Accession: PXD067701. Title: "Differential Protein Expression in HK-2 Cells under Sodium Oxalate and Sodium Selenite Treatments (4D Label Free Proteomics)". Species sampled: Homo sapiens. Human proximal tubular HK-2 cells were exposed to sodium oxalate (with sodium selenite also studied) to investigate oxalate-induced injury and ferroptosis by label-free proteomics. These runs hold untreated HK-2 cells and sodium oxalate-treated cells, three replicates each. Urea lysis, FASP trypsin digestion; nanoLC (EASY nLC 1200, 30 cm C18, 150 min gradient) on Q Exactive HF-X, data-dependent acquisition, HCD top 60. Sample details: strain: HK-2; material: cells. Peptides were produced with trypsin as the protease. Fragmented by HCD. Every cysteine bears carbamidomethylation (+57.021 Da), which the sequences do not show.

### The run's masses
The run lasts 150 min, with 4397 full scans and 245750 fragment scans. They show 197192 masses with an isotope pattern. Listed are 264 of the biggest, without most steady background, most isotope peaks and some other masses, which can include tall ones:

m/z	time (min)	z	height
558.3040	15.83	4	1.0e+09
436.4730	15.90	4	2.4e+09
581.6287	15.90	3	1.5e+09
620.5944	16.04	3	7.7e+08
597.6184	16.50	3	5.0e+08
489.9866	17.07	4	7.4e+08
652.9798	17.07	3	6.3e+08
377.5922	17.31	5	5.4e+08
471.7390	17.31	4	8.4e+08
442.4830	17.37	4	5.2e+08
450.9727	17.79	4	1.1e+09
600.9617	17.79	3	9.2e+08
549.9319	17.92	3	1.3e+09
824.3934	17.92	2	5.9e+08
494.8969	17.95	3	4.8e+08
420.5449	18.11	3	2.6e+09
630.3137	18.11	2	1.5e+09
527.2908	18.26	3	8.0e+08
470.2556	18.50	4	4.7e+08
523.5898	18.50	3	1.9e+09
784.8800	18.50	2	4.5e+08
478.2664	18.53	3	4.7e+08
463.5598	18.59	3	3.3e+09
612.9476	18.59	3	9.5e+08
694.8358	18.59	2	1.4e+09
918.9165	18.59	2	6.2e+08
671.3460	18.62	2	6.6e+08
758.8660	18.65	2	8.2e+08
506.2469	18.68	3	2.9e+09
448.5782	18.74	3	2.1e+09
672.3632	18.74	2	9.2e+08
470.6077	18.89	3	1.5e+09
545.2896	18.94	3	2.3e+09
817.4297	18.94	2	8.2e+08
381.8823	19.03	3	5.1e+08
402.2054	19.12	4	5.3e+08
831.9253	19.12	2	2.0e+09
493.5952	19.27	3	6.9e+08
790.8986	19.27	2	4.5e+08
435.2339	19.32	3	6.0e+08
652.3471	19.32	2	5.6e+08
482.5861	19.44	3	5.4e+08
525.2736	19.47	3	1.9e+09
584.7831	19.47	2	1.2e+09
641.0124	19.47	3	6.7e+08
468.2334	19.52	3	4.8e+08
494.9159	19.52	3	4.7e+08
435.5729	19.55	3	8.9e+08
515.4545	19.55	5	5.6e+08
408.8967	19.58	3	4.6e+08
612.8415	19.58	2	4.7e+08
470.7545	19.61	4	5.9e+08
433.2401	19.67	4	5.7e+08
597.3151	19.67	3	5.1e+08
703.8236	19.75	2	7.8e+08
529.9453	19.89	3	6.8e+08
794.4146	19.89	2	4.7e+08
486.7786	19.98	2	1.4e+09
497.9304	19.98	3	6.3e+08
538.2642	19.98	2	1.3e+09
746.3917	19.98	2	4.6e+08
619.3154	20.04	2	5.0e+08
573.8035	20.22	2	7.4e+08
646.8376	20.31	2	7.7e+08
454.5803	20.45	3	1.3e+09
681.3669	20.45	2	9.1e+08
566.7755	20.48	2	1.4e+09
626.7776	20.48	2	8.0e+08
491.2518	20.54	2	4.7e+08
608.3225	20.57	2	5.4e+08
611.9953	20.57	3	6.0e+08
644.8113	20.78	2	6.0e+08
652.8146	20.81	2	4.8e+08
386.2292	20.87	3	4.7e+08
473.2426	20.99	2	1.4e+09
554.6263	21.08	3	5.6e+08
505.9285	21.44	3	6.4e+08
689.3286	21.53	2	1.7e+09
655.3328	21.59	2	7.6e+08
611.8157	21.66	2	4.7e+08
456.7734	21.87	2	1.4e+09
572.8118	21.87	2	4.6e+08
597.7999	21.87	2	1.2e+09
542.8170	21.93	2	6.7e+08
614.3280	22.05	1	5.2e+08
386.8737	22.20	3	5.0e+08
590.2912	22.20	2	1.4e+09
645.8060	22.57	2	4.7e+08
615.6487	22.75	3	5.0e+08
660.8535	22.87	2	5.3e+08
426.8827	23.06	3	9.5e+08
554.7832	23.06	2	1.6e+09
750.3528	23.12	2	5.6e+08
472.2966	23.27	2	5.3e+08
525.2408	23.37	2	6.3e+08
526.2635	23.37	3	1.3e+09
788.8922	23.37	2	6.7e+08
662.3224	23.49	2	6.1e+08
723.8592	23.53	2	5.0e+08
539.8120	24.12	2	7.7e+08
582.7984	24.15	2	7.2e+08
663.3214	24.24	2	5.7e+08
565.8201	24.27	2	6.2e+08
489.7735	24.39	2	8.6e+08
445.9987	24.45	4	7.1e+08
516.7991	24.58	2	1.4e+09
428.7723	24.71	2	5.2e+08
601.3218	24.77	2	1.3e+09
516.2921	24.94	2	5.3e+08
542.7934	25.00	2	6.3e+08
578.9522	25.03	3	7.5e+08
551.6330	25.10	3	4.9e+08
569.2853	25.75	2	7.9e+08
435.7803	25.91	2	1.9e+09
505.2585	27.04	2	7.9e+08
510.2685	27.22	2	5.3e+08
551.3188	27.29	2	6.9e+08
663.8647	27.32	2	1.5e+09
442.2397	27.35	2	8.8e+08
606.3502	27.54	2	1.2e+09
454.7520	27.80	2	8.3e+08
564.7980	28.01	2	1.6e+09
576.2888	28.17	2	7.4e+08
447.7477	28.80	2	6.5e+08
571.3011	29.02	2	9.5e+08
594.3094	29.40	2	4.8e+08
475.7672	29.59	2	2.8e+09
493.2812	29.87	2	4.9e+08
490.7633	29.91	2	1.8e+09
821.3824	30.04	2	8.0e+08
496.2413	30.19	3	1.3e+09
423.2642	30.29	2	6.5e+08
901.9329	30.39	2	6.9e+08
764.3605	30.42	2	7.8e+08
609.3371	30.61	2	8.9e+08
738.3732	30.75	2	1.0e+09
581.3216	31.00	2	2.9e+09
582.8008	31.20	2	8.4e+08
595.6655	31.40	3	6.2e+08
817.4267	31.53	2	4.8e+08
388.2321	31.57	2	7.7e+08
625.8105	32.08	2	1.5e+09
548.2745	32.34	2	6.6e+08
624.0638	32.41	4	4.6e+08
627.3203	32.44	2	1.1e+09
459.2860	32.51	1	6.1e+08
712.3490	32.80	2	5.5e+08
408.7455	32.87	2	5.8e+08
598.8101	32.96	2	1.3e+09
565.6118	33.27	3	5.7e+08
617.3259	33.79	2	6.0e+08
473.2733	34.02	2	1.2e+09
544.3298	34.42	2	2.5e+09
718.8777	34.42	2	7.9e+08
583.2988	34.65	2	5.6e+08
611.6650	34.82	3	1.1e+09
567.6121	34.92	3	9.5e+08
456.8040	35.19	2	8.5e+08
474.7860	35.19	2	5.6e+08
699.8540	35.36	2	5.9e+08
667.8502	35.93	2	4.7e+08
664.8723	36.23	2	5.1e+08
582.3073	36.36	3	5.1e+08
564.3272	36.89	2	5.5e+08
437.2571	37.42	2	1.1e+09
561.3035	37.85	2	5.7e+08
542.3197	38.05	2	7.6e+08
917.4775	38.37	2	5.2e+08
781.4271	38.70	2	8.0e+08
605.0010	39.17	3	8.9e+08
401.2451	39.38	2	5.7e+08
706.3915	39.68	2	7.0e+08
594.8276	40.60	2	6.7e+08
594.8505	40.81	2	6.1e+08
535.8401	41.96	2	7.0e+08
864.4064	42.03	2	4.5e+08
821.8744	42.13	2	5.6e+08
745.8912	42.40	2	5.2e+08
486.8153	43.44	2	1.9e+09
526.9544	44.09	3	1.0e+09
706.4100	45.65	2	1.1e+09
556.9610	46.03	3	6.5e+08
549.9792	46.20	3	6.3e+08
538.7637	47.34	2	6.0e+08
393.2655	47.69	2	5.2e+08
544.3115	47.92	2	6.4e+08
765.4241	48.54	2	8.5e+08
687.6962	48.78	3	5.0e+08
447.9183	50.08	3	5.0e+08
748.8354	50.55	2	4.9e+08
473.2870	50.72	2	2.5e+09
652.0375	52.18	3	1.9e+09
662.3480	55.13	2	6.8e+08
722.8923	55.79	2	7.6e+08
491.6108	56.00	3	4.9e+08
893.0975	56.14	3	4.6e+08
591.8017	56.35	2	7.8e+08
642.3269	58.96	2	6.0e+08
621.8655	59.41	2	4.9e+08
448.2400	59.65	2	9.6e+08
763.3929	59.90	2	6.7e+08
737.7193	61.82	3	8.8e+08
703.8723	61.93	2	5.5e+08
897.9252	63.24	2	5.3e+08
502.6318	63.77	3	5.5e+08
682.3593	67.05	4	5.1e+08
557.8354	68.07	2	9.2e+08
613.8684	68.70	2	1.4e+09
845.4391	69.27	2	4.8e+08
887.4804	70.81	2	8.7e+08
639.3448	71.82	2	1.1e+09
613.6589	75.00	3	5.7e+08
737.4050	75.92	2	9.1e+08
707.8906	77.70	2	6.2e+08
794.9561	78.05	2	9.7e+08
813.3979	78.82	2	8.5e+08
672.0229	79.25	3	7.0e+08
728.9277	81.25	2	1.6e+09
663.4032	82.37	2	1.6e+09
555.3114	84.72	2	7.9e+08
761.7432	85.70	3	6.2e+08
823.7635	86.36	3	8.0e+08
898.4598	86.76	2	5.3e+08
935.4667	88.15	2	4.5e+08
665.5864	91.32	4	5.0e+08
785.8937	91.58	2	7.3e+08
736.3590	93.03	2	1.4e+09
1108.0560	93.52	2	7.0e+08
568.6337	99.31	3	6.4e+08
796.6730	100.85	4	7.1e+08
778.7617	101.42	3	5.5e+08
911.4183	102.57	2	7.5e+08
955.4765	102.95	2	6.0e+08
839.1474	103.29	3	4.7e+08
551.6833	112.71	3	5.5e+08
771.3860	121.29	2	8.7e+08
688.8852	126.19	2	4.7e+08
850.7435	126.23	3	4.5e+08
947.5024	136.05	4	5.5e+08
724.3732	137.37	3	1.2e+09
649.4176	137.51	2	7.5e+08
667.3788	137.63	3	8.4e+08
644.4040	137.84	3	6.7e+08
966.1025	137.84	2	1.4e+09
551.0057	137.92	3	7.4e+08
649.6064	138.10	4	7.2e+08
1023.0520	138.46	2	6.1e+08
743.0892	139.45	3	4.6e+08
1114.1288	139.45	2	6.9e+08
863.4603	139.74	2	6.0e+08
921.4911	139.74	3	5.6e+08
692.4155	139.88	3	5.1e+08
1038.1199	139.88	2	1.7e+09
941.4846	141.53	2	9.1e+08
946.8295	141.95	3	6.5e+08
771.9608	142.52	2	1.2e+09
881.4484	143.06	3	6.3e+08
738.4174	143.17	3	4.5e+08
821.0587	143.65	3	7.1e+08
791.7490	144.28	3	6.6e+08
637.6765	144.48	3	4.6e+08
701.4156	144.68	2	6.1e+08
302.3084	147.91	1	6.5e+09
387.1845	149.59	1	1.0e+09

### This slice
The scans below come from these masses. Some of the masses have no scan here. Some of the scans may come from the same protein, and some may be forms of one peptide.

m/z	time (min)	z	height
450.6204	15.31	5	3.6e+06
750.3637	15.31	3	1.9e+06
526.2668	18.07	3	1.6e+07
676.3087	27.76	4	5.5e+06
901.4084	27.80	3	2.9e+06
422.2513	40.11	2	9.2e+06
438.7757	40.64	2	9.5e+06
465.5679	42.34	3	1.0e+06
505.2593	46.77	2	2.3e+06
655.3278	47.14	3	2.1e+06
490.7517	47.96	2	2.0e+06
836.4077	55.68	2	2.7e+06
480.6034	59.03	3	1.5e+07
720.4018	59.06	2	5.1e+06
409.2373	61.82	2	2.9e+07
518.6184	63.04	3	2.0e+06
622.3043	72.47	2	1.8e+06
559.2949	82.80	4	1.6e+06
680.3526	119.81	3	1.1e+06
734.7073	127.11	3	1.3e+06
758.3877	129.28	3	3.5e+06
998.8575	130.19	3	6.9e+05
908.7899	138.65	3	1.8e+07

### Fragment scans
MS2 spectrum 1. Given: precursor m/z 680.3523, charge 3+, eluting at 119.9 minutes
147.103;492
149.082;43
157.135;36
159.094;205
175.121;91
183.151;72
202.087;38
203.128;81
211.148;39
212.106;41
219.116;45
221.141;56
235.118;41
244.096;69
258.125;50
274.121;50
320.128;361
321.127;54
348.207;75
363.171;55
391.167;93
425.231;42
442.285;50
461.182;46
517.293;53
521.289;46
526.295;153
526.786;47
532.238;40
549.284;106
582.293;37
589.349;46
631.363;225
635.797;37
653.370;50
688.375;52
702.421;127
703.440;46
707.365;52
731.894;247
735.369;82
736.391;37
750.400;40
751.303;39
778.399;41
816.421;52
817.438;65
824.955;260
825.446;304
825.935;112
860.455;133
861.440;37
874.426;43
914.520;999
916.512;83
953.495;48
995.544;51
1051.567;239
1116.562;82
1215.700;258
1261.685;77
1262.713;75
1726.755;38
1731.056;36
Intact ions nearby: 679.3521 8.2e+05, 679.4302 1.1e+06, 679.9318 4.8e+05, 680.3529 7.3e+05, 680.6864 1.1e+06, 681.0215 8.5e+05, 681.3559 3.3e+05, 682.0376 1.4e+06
Explained peaks: y(1) +R (175.121), y(4) +PGL (442.285), y(5) +F (589.349), y(6) +I (702.421), y(8) +PD (914.520), y(9) +H (1051.567), y(9) 2+ (526.295), y(11) +PL (1261.685), y(11) 2+ (631.363), y(12) 2+ +N (688.375), y(13) 2+ +S (731.894), y(14) 2+ +W (824.955), y(15) 2+ +A (860.455), b(3) +GDF (320.128), b(4) +A (391.167), y(9)-H2O 2+ (517.293), y(14)-NH3 2+ (816.421), a(4) (363.171), internal-PL-CO (183.151), internal-PL (211.148), internal-NP (212.106), internal-FA (219.116), internal-AW (258.125), internal-WS (274.121), internal-PLH (348.207), imm. W (159.094)
Matches: {"GDFAWSNPLHPDIFPGLR": "confident, 99%"}
From: Sphingosine-1-phosphate lyase 1 (SGPL1, O95470)

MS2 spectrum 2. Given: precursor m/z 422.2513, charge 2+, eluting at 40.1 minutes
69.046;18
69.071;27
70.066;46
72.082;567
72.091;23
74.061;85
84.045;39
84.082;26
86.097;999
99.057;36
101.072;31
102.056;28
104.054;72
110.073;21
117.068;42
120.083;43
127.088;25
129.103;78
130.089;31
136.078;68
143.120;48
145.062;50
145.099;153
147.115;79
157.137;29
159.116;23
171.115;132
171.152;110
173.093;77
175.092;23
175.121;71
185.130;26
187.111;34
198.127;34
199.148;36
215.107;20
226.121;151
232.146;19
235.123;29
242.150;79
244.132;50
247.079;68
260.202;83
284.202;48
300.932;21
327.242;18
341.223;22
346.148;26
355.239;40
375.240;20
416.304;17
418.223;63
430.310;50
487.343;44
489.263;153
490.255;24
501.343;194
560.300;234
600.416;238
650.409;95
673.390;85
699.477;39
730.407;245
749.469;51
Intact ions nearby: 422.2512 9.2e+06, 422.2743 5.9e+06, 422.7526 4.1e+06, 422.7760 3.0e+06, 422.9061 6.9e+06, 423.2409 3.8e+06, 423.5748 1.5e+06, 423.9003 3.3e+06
Explained peaks: y(1) +R (175.121), y(2) +G (232.146), y(3) +W (418.223), y(4) +A (489.263), y(5) +A (560.300), y(6) +L (673.390), y(7) +G (730.407), b(2) +IG (171.115), b(3) +L (284.202), b(4) +A (355.239), a(2) (143.120), a(4) (327.242), imm. L/I (86.097)
Matches: {"IGLAAWGR": "confident, 99%"}
From: Adenosylhomocysteinase (AHCY, P23526)

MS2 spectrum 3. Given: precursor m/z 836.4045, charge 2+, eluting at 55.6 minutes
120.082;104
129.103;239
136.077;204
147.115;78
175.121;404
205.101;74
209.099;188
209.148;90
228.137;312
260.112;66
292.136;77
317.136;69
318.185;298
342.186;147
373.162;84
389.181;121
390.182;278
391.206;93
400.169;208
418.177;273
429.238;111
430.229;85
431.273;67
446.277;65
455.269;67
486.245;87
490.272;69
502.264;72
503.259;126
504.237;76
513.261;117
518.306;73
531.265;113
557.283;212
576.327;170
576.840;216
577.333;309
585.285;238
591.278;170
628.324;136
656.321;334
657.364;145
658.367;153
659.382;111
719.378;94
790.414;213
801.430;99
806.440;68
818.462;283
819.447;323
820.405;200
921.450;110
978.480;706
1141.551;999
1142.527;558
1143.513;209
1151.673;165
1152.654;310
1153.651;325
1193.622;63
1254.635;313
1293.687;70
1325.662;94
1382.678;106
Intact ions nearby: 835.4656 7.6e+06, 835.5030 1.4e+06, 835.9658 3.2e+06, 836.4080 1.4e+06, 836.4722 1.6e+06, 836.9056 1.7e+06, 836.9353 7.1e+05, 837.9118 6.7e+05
Explained peaks: y(1) +R (175.121), y(4) +TVD (490.272), y(6) +QT (719.378), y(7) +A (790.414), y(8) +M (921.450), y(9) +G (978.480), y(10) +Y (1141.551), y(11) +I (1254.635), y(12) +A (1325.662), y(13) +G (1382.678), b(5) (418.177), b(6) +I (531.265), b(5)-H2O (400.169), b(6)-H2O (513.261), a(5) (390.182), imm. Y (136.077)
Matches: {"TGMGAIYGMAQTTVDR": "confident, 99%"}
From: Sphingosine-1-phosphate lyase 1 (SGPL1, O95470)

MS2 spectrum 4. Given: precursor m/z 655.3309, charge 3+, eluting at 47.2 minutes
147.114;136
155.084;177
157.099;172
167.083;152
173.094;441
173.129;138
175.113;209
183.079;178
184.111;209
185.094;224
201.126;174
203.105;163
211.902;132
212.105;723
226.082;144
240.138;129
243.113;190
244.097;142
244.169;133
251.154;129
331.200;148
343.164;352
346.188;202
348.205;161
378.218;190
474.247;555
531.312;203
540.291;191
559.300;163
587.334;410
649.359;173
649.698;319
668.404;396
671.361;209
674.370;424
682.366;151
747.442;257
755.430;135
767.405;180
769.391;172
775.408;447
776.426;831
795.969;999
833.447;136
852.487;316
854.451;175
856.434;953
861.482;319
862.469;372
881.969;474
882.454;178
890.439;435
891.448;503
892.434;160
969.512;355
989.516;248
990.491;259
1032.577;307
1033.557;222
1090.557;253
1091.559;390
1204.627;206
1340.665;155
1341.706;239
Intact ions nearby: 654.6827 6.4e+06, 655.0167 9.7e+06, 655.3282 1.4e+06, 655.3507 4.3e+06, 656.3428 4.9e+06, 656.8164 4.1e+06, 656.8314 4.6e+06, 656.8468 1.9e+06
Explained peaks: y(1) +K (147.114), y(6) (668.404), y(7) +S (755.430), y(7) 2+ (378.218), y(8) +P (852.487), b(2)-H2O (240.138)
Matches: {"EKFPEFCSSPSPPVEVK": "fairly confident, 90%"}
From: Integrator complex subunit 3 (INTS3, Q68E01)
Looks chimeric with: EAPNPIHLTVDTSLQNGR, charge 3, m/z 654.68; its peaks: y(3) (346.188), y(4) (474.247), y(7) (775.408), y(8) (890.439), y(10) (1090.557)

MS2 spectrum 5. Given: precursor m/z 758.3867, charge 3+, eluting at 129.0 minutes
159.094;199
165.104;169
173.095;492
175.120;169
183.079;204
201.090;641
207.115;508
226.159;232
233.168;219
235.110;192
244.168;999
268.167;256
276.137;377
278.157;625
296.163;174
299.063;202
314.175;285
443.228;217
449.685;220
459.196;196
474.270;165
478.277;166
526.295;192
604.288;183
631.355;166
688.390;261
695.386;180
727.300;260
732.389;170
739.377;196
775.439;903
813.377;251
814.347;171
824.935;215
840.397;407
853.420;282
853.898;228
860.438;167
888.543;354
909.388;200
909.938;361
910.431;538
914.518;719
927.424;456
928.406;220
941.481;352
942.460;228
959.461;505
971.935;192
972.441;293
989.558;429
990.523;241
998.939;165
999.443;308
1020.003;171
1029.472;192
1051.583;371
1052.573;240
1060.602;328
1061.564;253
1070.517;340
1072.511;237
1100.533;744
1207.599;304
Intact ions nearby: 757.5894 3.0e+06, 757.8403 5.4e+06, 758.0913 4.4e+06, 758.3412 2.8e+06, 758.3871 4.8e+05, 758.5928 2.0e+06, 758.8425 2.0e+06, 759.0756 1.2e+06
Relative to scan 1, this peptide measures about 234.10 Da heavier. Recurring here: scan 1's y(1), y(8), y(9), y(9) 2+, y(11) 2+, y(12) 2+ and y(15) 2+.
Explained peaks: y(1) +R (175.120), y(8) (914.518), y(9) +H (1051.583), y(9) 2+ (526.295), y(11) 2+ +PL (631.355), y(12) 2+ +N (688.390), y(14) 2+ +WS (824.935), y(15) 2+ +A (860.438), y(18) 2+ +GDF (1020.003), b(2) +AY (235.110), a(2) (207.115), imm. W (159.094)
Matches: {"AYGDFAWSNPLHPDIFPGLR": "fairly confident, 90%"}
From: Sphingosine-1-phosphate lyase 1 (SGPL1, O95470)

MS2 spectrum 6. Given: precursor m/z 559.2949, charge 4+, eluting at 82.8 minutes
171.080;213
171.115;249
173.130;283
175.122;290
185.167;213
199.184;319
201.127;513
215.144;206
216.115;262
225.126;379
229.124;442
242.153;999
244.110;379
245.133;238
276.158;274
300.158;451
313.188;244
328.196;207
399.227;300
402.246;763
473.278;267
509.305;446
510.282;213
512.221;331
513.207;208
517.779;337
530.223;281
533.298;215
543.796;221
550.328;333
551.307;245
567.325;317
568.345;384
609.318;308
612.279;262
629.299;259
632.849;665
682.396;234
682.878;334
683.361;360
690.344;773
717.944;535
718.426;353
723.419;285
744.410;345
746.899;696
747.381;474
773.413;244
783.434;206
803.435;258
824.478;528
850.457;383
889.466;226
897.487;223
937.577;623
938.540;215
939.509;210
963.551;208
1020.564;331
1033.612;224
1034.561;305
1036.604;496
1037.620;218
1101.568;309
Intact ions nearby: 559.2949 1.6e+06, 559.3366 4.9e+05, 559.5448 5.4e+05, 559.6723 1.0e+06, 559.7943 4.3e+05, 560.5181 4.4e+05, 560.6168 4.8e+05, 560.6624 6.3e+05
Explained peaks: y(2) +EK (276.158), y(5) +GVT (533.298), y(7) +HL (783.434), y(8) +N (897.487), y(9) +H (1034.561), y(9) 2+ (517.779), y(12) 2+ +DMV (690.344), y(13) 2+ +L (746.899), y(14) 2+ +L (803.435), b(5) (530.223), b(6) +V (629.299), b(5)-H2O (512.221), b(5)-NH3 (513.207), b(6)-NH3 (612.279)
Matches: {"QDTGQVLLDMVHNHLGVTEK": "fairly confident, 90%"}
From: Tyrosine-protein phosphatase non-receptor type 3 (PTPN3, P26045)

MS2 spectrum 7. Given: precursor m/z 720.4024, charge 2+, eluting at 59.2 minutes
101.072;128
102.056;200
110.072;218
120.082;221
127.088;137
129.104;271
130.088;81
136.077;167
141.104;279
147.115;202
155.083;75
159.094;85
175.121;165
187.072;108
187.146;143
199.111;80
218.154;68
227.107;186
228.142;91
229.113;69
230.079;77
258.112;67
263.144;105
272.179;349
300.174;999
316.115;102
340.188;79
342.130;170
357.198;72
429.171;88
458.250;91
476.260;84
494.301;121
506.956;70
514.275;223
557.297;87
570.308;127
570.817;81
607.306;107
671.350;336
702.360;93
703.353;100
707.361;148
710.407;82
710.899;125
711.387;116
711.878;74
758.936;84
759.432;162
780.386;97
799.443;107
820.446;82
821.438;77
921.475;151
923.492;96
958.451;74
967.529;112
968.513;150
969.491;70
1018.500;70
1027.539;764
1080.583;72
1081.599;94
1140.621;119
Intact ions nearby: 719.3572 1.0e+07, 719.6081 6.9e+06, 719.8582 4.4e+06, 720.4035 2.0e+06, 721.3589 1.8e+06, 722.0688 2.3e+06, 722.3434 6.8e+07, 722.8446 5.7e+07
Explained peaks: y(1) +K (147.115), y(5) (671.350), y(6) +K (799.443), y(8) +PM (1027.539), y(8) 2+ (514.275), y(9) +I (1140.621), y(9) 2+ (570.817), b(2) +IW (300.174), y(1)-H2O (129.104), y(1)-NH3 (130.088), a(2) (272.179), precursor-H2O 2+ (711.387), precursor-NH3 2+ (711.878), internal-PMK (357.198), internal-PMKPYY (780.386), imm. Y (136.077), imm. W (159.094)
Matches: {"IWIPMKPYYTK": "confident, 99%"}
From: ATP synthase F(0) complex subunit j, mitochondrial (ATP5MJ, P56378)

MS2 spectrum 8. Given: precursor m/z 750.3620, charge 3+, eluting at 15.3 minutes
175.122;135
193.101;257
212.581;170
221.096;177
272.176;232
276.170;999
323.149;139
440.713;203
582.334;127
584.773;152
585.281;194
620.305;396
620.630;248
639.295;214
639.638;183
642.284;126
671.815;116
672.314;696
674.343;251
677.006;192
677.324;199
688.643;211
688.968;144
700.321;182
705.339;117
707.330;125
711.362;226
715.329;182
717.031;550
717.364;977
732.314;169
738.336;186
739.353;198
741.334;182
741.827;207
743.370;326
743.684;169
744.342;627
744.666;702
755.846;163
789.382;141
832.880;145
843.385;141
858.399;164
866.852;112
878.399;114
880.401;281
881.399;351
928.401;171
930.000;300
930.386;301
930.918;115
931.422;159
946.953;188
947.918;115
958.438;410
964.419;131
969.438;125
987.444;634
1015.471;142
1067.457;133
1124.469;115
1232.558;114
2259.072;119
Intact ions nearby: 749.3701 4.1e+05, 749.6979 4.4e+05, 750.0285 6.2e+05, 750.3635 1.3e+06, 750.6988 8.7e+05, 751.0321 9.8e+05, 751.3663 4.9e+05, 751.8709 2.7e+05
Explained peaks: y(1) +R (175.122), y(2) +T (276.170), y(5) +GHD (585.281), y(6) +S (672.314), y(8) +HA (880.401), y(8) 2+ (440.713), y(12) 2+ (671.815), y(13) 2+ +G (700.321), y(16) 2+ +PHQ (881.399), y(18) 2+ +GP (958.438), b(2) +GY (221.096), b(15) 2+ (789.382), b(16) 2+ +S (832.880), b(19) 2+ +GHD (987.444), y(14)-NH3 2+ (755.846), a(2) (193.101), precursor-H2O 3+ (744.342), precursor-NH3 3+ (744.666), internal-HQG (323.149)
Matches: {"GYLGPPHQGPPMHHASGHDTR": "confident, 99%"}
From: Cleavage stimulation factor subunit 2 tau variant (CSTF2T, Q9H0L4)

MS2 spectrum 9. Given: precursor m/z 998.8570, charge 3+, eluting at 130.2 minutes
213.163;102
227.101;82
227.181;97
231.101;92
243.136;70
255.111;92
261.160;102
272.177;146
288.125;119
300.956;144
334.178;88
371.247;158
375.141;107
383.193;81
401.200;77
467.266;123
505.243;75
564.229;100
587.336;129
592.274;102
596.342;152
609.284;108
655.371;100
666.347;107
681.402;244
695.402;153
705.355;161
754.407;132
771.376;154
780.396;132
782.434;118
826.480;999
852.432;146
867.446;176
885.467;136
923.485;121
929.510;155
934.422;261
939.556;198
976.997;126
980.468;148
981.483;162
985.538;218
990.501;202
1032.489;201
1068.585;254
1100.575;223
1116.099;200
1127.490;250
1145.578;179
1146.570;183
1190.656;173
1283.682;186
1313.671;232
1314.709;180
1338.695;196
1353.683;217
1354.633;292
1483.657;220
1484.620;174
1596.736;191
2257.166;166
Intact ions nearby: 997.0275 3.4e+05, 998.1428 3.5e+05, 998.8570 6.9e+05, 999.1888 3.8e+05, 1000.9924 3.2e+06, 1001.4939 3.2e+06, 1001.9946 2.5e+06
Explained peaks: y(2) +NK (261.160), y(8) (826.480), y(9) +I (939.556), y(10) +E (1068.585), y(12) +NM (1313.671), y(16) 2+ (867.446), b(2) +VL (213.163), b(7) (754.407), b(9) +DY (1032.489), b(10) +I (1145.578)
Matches: {"VLLQGNEDYINASYVNMEIPAANLVNK selected as M+2": "fairly confident, 90%"}
From: Tyrosine-protein phosphatase non-receptor type 3 (PTPN3, P26045)

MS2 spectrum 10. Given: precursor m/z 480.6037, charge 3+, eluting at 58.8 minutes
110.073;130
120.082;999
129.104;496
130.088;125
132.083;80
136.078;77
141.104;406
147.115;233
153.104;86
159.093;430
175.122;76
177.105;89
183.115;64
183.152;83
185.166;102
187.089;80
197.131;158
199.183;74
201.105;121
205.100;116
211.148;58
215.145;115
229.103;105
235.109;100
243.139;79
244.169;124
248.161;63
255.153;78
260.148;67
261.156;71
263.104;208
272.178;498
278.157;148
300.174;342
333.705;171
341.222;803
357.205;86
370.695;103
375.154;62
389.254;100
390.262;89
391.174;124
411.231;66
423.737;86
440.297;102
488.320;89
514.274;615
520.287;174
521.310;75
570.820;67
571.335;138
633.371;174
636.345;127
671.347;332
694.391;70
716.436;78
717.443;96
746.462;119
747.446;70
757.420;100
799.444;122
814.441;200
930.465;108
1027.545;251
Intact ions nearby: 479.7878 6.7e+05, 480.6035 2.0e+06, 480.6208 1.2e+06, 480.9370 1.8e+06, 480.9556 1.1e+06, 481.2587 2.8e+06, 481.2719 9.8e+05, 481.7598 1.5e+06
Same neutral mass as scan 7, in a different charge state and at about the same time. The peaks in common include scan 7's b(2), y(1), y(5), y(6), y(8), y(8) 2+ and y(9) 2+.
Explained peaks: y(1) +K (147.115), y(2) +T (248.161), y(3) +Y (411.231), y(5) +PY (671.347), y(6) +K (799.444), y(7) +M (930.465), y(8) +P (1027.545), y(8) 2+ (514.274), y(9) 2+ +I (570.820), b(2) +IW (300.174), y(1)-H2O (129.104), y(1)-NH3 (130.088), a(2) (272.178), imm. Y (136.078), imm. W (159.093)
Matches: {"IWIPMKPYYTK": "confident, 99%"}
From: ATP synthase F(0) complex subunit j, mitochondrial (ATP5MJ, P56378)

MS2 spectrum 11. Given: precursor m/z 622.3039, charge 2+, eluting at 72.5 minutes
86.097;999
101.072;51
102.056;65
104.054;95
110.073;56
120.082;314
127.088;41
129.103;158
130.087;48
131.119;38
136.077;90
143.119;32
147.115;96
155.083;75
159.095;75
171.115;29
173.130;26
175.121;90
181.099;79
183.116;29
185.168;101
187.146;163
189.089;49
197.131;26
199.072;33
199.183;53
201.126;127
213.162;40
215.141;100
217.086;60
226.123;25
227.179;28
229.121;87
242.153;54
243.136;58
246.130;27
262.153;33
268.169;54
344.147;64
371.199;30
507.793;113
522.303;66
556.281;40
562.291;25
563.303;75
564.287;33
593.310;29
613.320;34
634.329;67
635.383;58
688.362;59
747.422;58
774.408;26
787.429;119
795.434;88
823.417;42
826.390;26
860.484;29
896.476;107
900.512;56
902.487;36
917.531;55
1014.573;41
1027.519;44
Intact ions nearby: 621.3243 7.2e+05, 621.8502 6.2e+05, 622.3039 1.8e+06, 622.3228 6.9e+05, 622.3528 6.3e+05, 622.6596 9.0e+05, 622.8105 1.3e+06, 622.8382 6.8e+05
Explained peaks: y(1) +R (175.121), y(2) +S (262.153), y(4) +FL (522.303), y(5) +L (635.383), y(6) +C (795.434), y(7) +T (896.476), y(8) +M (1027.519), b(2) +DT (217.086), y(9)-NH3 2+ (556.281), b(2)-H2O (199.072), a(2) (189.089), internal-LS-CO (173.130), internal-LS-H2O (183.116), internal-LS (201.126), imm. L/I (86.097), imm. M (104.054), imm. F (120.082)
Matches: {"DTMTCLFLSR": "fairly confident, 90%"}
From: ATPase MORC2 (MORC2, Q9Y6X9)

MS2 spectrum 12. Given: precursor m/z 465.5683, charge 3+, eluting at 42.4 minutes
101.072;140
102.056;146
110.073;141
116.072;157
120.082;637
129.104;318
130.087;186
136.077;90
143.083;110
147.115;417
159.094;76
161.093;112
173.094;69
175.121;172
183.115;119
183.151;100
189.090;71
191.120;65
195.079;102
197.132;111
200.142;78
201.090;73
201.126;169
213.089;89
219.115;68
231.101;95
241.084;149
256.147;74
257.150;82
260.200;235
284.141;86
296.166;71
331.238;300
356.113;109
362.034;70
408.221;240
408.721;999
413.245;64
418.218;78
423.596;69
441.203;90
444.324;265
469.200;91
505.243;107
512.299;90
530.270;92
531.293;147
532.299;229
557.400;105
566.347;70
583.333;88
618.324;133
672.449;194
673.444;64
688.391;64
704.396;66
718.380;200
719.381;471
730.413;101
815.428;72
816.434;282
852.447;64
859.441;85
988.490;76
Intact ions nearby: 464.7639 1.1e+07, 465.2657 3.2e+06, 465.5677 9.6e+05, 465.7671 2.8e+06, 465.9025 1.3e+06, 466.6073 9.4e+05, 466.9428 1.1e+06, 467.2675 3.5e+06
Explained peaks: y(1) +R (175.121), y(4) +HSI (512.299), y(5) +A (583.333), y(6) +F (730.413), y(7) +E (859.441), y(8) +E (988.490), y(9) 2+ +A (530.270), b(2) +ST (189.090), a(2) (161.093), imm. E (102.056), imm. H (110.073), imm. F (120.082)
Matches: {"STFAEEFAHSIR": "fairly confident, 95%"}
From: WASH complex subunit 4 (WASHC4, Q2M389)

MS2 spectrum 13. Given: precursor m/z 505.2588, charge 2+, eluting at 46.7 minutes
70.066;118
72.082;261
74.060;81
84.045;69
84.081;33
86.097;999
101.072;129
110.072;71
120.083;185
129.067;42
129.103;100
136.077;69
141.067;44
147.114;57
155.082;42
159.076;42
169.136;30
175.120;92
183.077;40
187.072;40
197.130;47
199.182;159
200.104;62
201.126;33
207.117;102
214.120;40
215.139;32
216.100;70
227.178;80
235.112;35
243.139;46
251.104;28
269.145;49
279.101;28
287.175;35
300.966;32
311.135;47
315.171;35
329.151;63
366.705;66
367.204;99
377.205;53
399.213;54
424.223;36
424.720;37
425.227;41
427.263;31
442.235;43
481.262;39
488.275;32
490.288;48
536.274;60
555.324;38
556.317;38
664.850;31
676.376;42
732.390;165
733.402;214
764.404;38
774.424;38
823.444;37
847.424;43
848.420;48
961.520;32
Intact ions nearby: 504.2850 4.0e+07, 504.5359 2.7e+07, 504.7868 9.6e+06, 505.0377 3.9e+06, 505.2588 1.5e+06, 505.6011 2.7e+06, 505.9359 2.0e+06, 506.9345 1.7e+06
Explained peaks: no ion series assigned
Matches: no peptide assigned

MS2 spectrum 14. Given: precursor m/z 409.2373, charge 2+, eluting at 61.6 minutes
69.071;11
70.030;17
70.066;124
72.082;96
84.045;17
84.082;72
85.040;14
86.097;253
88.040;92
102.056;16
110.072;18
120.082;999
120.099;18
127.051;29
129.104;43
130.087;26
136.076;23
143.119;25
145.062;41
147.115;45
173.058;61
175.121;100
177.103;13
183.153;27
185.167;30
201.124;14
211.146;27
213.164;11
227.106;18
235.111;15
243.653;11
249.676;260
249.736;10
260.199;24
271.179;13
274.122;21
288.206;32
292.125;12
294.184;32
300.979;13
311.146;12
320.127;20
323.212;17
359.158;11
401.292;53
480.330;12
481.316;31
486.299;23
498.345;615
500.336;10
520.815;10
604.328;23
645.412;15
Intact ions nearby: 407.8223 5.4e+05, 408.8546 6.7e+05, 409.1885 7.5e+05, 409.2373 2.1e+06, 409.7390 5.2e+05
Explained peaks: y(1) +R (175.121), y(2) +L (288.206), y(3) +L (401.292), y(4) +P (498.345), y(4) 2+ (249.676), y(5) +F (645.412), y(5) 2+ (323.212), b(2) +DG (173.058), b(3) +F (320.127), y(2)-NH3 (271.179), y(4)-NH3 (481.316), a(1) (88.040), a(2) (145.062), internal-PL-CO (183.153), internal-PL (211.146), imm. P (70.066), imm. L/I (86.097), imm. F (120.082)
Matches: {"DGFPLLR": "fairly confident, 95%"}
From: U2 small nuclear ribonucleoprotein A' (SNRPA1, P09661)

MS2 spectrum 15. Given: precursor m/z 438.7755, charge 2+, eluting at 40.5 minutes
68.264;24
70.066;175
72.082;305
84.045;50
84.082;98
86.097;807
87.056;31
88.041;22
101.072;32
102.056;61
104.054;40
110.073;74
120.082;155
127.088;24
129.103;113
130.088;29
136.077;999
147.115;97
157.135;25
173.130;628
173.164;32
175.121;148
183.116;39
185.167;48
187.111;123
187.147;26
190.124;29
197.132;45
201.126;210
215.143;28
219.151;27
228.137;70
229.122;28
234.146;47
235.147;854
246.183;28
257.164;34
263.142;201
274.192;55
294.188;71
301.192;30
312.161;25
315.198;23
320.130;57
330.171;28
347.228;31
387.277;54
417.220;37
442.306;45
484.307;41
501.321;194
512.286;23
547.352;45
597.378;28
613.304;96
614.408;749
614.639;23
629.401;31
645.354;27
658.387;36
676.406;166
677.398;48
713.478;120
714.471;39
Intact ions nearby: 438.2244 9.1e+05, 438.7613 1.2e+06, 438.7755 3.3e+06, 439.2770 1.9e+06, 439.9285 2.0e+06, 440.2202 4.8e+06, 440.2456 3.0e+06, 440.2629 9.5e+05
Explained peaks: y(1) +R (175.121), y(2) +V (274.192), y(3) +I (387.277), y(4) +N (501.321), y(5) +L (614.408), y(6) +V (713.478), b(2) +YV (263.142), y(2)-NH3 (257.164), y(5)-NH3 (597.378), a(2) (235.147), internal-LN (228.137), imm. V (72.082), imm. L/I (86.097), imm. N (87.056), imm. Y (136.077)
Matches: {"YVLNIVR": "confident, 99%"}
From: Sodium/potassium-transporting ATPase subunit beta-1 (ATP1B1, P05026)

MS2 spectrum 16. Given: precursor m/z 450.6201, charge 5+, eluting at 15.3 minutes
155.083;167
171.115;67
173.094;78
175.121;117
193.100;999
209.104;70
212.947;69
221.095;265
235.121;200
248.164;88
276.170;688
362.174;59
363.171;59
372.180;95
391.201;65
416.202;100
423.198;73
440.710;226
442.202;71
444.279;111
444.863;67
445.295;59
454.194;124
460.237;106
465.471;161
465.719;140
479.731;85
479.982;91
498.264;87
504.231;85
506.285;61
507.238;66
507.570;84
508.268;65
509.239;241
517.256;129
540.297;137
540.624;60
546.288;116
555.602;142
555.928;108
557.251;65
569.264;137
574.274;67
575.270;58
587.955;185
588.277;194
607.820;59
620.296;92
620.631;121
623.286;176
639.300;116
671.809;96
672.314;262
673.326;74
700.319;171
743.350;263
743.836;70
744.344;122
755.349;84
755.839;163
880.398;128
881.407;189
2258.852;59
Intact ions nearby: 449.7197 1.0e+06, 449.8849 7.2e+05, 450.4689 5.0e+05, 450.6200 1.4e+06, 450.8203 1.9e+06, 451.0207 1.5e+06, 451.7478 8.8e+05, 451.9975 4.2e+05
The same neutral mass as scan 8, in a different charge state and at about the same time. Recurring here: scan 8's y(1), y(2), y(6), y(8), y(8) 2+, y(12) 2+, y(13) 2+ and y(16) 2+.
Explained peaks: y(1) +R (175.121), y(2) +T (276.170), y(6) (672.314), y(7) +A (743.350), y(7) 2+ (372.180), y(8) +H (880.398), y(8) 2+ (440.710), y(9) 2+ +H (509.239), y(11) 2+ +PM (623.286), y(12) 2+ +P (671.809), y(13) 2+ +G (700.319), y(16) 2+ +PHQ (881.407), y(18) 3+ +GP (639.300), b(2) +GY (221.095), b(4) +LG (391.201), b(16) 3+ (555.602), b(18) 3+ +GH (620.296), y(7)-H2O 2+ (363.171), y(14)-H2O 2+ (755.349), y(14)-NH3 2+ (755.839), a(2) (193.100), internal-GP (155.083), internal-LG (171.115), internal-HA (209.104), internal-PH (235.121), internal-PPHQ (460.237), internal-PPHQG (517.256), b(18) 3+ M+1 (620.631)
Matches: {"GYLGPPHQGPPMHHASGHDTR": "confident, 99%"}
From: Cleavage stimulation factor subunit 2 tau variant (CSTF2T, Q9H0L4)

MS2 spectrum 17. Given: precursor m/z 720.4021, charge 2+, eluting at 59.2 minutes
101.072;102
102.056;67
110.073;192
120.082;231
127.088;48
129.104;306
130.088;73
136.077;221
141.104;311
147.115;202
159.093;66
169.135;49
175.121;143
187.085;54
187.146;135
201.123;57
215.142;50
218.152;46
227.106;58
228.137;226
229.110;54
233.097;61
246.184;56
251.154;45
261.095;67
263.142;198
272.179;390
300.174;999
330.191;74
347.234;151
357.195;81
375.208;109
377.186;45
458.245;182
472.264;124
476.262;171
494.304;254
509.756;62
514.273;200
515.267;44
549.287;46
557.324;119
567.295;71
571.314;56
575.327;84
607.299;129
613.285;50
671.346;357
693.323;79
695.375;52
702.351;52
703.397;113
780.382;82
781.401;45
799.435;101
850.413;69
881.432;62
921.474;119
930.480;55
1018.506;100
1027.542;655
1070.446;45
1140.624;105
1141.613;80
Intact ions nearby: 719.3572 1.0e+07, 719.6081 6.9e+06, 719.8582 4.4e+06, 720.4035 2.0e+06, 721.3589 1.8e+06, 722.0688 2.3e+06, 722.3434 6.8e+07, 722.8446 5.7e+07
The same neutral mass as scan 10, at another charge and at about the same time. Recurring here: that scan's b(2), y(1), y(5), y(6), y(7), y(8) and y(8) 2+.
Explained peaks: y(1) +K (147.115), y(5) (671.346), y(6) +K (799.435), y(7) +M (930.480), y(8) +P (1027.542), y(8) 2+ (514.273), y(9) +I (1140.624), b(2) +IW (300.174), y(1)-H2O (129.104), y(1)-NH3 (130.088), a(2) (272.179), internal-PMKPYY (780.382), imm. Y (136.077), imm. W (159.093)
Matches: {"IWIPMKPYYTK": "confident, 99%"}
From: ATP synthase F(0) complex subunit j, mitochondrial (ATP5MJ, P56378)

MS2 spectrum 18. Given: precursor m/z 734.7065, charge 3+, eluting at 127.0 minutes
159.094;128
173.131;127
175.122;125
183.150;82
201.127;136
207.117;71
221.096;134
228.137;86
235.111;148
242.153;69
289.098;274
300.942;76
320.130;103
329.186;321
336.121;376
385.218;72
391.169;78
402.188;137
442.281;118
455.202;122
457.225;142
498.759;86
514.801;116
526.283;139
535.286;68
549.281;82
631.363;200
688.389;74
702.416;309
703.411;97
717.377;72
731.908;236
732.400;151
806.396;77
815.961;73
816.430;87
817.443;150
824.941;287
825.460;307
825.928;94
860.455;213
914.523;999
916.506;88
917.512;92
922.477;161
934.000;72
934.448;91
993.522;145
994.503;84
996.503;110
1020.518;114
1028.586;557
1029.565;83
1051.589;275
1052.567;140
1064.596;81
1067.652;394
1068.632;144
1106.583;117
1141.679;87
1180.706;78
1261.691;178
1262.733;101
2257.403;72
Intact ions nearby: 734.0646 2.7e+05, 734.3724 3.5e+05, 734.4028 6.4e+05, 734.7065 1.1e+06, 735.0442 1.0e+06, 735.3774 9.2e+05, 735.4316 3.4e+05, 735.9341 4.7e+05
Against scan 5, this peptide measures about 71.04 Da lighter. Shared peaks include that scan's y(1), y(8), y(9), y(9) 2+, y(11) 2+, y(12) 2+, y(14) 2+ and y(15) 2+.
Explained peaks: y(1) +R (175.122), y(4) +PGL (442.281), y(6) +IF (702.416), y(7) +D (817.443), y(8) +P (914.523), y(9) +H (1051.589), y(9) 2+ (526.283), y(11) +PL (1261.691), y(11) 2+ (631.363), y(12) 2+ +N (688.389), y(13) 2+ +S (731.908), y(14) 2+ +W (824.941), y(15) 2+ +A (860.455), y(16) 2+ +F (934.000), b(2) +YG (221.096), b(3) +D (336.121), y(14)-NH3 2+ (816.430), internal-GDF (320.130), imm. W (159.094)
Matches: {"YGDFAWSNPLHPDIFPGLR": "confident, 99%"}
From: Sphingosine-1-phosphate lyase 1 (SGPL1, O95470)

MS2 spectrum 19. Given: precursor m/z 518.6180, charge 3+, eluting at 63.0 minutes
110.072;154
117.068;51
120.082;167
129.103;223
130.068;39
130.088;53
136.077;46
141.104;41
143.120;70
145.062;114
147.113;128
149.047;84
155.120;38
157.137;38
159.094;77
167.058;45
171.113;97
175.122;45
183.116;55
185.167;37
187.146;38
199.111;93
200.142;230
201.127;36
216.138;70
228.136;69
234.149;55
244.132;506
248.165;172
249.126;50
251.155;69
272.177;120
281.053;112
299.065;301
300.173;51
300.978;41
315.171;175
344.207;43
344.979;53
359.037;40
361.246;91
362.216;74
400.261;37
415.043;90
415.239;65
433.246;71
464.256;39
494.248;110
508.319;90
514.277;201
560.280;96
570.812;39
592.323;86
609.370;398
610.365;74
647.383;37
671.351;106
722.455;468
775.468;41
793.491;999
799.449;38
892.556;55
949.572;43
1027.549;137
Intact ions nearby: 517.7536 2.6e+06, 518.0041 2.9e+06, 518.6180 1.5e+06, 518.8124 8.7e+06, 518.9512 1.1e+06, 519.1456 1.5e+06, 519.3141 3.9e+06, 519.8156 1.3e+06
Relative to scan 7, the neutral mass is about 114.04 Da heavier. The peaks in common include that scan's y(1), y(5), y(6), y(8) and y(8) 2+.
Explained peaks: y(1) +K (147.113), y(2) +T (248.165), y(5) +PYY (671.351), y(6) +K (799.449), y(8) +PM (1027.549), y(8) 2+ (514.277), b(2) +NI (228.136), y(1)-H2O (129.103), y(1)-NH3 (130.088), b(7)-H2O 2+ (433.246), a(2) (200.142), imm. Y (136.077), imm. W (159.094)
Matches: {"NIWIPMKPYYTK": "confident, 99%"}
From: ATP synthase F(0) complex subunit j, mitochondrial (ATP5MJ, P56378)
Looks chimeric with: SGVAITFLTK, charge 2, m/z 518.81; its peaks: b(2) (145.062), b(3) (244.132), b(4) (315.171), y(4) (508.319), y(5) (609.370), y(6) (722.455), y(7) (793.491)

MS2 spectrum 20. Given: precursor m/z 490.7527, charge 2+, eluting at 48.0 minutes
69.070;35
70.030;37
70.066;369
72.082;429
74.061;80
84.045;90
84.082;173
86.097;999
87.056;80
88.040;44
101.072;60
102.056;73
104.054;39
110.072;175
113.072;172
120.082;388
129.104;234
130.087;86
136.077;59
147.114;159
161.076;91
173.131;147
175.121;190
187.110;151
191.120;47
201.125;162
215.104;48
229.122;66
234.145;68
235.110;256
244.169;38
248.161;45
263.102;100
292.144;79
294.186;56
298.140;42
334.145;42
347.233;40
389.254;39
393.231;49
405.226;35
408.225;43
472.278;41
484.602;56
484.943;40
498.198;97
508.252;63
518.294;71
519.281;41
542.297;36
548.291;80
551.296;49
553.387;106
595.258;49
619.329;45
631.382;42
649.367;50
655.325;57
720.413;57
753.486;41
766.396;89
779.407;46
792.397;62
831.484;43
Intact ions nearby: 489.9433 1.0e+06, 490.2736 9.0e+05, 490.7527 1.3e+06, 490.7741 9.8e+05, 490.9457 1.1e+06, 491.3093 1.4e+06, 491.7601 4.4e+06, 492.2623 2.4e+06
Explained peaks: y(1) +R (175.121), y(4) +PEF (548.291), y(5) +A (619.329), y(6) +F (766.396), b(2) +DV (215.104), a(1) (88.040), a(2) (187.110), imm. P (70.066), imm. V (72.082), imm. E-H2O (84.045), imm. E (102.056), imm. F (120.082)
Matches: {"DVFAPEFR": "tentative, 50%"}
From: WASH complex subunit 4 (WASHC4, Q2M389), if the peptide is right

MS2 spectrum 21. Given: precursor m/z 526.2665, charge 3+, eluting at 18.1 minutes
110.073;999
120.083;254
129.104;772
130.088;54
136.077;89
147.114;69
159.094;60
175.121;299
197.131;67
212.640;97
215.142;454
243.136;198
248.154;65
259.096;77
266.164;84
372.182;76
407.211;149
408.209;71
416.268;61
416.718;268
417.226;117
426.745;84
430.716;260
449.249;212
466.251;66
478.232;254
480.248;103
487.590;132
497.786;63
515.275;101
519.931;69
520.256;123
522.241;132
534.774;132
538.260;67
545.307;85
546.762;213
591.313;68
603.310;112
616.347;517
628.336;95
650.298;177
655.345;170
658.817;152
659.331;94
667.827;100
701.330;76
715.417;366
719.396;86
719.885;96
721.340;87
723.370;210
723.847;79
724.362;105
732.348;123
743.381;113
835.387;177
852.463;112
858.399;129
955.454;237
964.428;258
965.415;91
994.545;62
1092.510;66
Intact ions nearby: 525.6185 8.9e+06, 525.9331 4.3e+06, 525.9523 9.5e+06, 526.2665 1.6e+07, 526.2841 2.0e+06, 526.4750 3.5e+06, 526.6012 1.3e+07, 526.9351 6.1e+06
Explained peaks: y(1) +R (175.121), y(3) +TM (407.211), y(4) +D (522.241), y(5) +Q (650.298), y(6) +A (721.340), y(7) +N (835.387), y(8) +E (964.428), y(9) +K (1092.510), y(9) 2+ (546.762), y(10) 2+ +I (603.310), y(11) 2+ +E (667.827), y(12) 2+ +E (732.348), b(2) +LE (243.136), b(3) +E (372.182), y(9)-NH3 2+ (538.260), y(11)-H2O 2+ (658.817), y(12)-NH3 2+ (723.847), a(2) (215.142), precursor-H2O 3+ (520.256)
Matches: {"LEEIKENAQDTMR": "confident, 99%"}
From: Torsin-1A-interacting protein 2 (TOR1AIP2, Q8NFQ8)

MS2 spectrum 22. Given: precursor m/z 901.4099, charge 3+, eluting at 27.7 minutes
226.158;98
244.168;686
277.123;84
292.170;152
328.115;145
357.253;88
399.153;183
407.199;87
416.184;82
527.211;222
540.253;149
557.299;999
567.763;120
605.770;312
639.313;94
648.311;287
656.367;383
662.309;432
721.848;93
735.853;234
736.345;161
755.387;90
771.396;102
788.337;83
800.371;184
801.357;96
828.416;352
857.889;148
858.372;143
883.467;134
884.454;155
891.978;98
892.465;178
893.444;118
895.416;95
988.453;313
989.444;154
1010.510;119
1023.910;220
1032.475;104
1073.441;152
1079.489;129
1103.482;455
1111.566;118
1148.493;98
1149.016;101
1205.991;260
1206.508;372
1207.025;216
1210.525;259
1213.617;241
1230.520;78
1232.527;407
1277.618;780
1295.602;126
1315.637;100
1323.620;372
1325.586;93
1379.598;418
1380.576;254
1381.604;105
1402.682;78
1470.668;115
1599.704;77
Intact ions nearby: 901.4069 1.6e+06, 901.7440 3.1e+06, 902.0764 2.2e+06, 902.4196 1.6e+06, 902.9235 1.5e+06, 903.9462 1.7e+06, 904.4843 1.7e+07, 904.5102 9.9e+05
Explained peaks: y(2) +PK (244.168), y(5) +PSE (557.299), y(6) +V (656.367), y(7) +D (771.396), y(8) +G (828.416), y(9) +C (988.453), y(10) +D (1103.482), y(11) +E (1232.527), y(12) +F (1379.598), y(20) 2+ (1148.493), b(2) +YK (292.170), b(3) +D (407.199), b(9) (1079.489), b(9) 2+ (540.253), b(10) +M (1210.525), b(10) 2+ (605.770), b(11) +I (1323.620), b(11) 2+ (662.309), b(12) +F (1470.668), b(12) 2+ (735.853), b(13) +E (1599.704), b(13) 2+ (800.371), b(14) 2+ +D (857.889), b(17) 2+ +CGD (1023.910), b(18) 2+ +V (1073.441), y(2)-H2O (226.158), precursor-H2O 3+ (895.416), internal-FE (277.123)
Matches: {"YKDSAQRDDMIFEDCGDVPSEPK": "confident, 99%"}
From: Sodium/potassium-transporting ATPase subunit beta-1 (ATP1B1, P05026)

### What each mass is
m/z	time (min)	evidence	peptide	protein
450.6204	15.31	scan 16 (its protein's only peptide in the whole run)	GYLGPPHQGPPMHHASGHDTR	CSTF2T (rests on one peptide)
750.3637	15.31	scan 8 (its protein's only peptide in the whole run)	GYLGPPHQGPPMHHASGHDTR	CSTF2T (rests on one peptide)
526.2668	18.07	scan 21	LEEIKENAQDTMR	TOR1AIP2
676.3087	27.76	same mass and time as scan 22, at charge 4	YKDSAQRDDMIFEDCGDVPSEPK	ATP1B1
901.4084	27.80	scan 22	YKDSAQRDDMIFEDCGDVPSEPK	ATP1B1
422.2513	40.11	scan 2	IGLAAWGR	AHCY
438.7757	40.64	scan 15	YVLNIVR	ATP1B1
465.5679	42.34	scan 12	STFAEEFAHSIR	WASHC4
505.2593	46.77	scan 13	unassigned	-
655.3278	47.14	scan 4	EKFPEFCSSPSPPVEVK	INTS3
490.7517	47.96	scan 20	DVFAPEFR (only a guess)	WASHC4, if the peptide is right
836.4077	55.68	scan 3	TGMGAIYGMAQTTVDR	SGPL1
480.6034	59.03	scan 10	IWIPMKPYYTK	ATP5MJ
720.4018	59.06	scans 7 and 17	IWIPMKPYYTK	ATP5MJ
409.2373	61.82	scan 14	DGFPLLR	SNRPA1
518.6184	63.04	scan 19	NIWIPMKPYYTK	ATP5MJ
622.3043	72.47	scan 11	DTMTCLFLSR	MORC2
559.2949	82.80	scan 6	QDTGQVLLDMVHNHLGVTEK	PTPN3
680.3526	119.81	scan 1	GDFAWSNPLHPDIFPGLR	SGPL1
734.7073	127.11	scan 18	YGDFAWSNPLHPDIFPGLR	SGPL1
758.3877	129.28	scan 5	AYGDFAWSNPLHPDIFPGLR	SGPL1
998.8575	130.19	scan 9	VLLQGNEDYINASYVNMEIPAANLVNK selected as M+2	PTPN3
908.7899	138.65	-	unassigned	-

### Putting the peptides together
- Scans 1, 3, 5 and 18: 4 peptides of Sphingosine-1-phosphate lyase 1 (SGPL1, O95470). These scans cover residues 163-182 and 520-535 of its 568 residues.
- Scans 6 and 9: 2 peptides of Tyrosine-protein phosphatase non-receptor type 3 (PTPN3, P26045). These scans cover residues 48-67 and 687-713 of its 913 residues.
- Scans 7, 10, 17 and 19: 2 peptides of ATP synthase F(0) complex subunit j, mitochondrial (ATP5MJ, P56378). These scans cover residues 8-19 of its 58 residues.
- Scans 15 and 22: 2 peptides of Sodium/potassium-transporting ATPase subunit beta-1 (ATP1B1, P05026). These scans cover residues 101-107 and 112-134 of its 303 residues.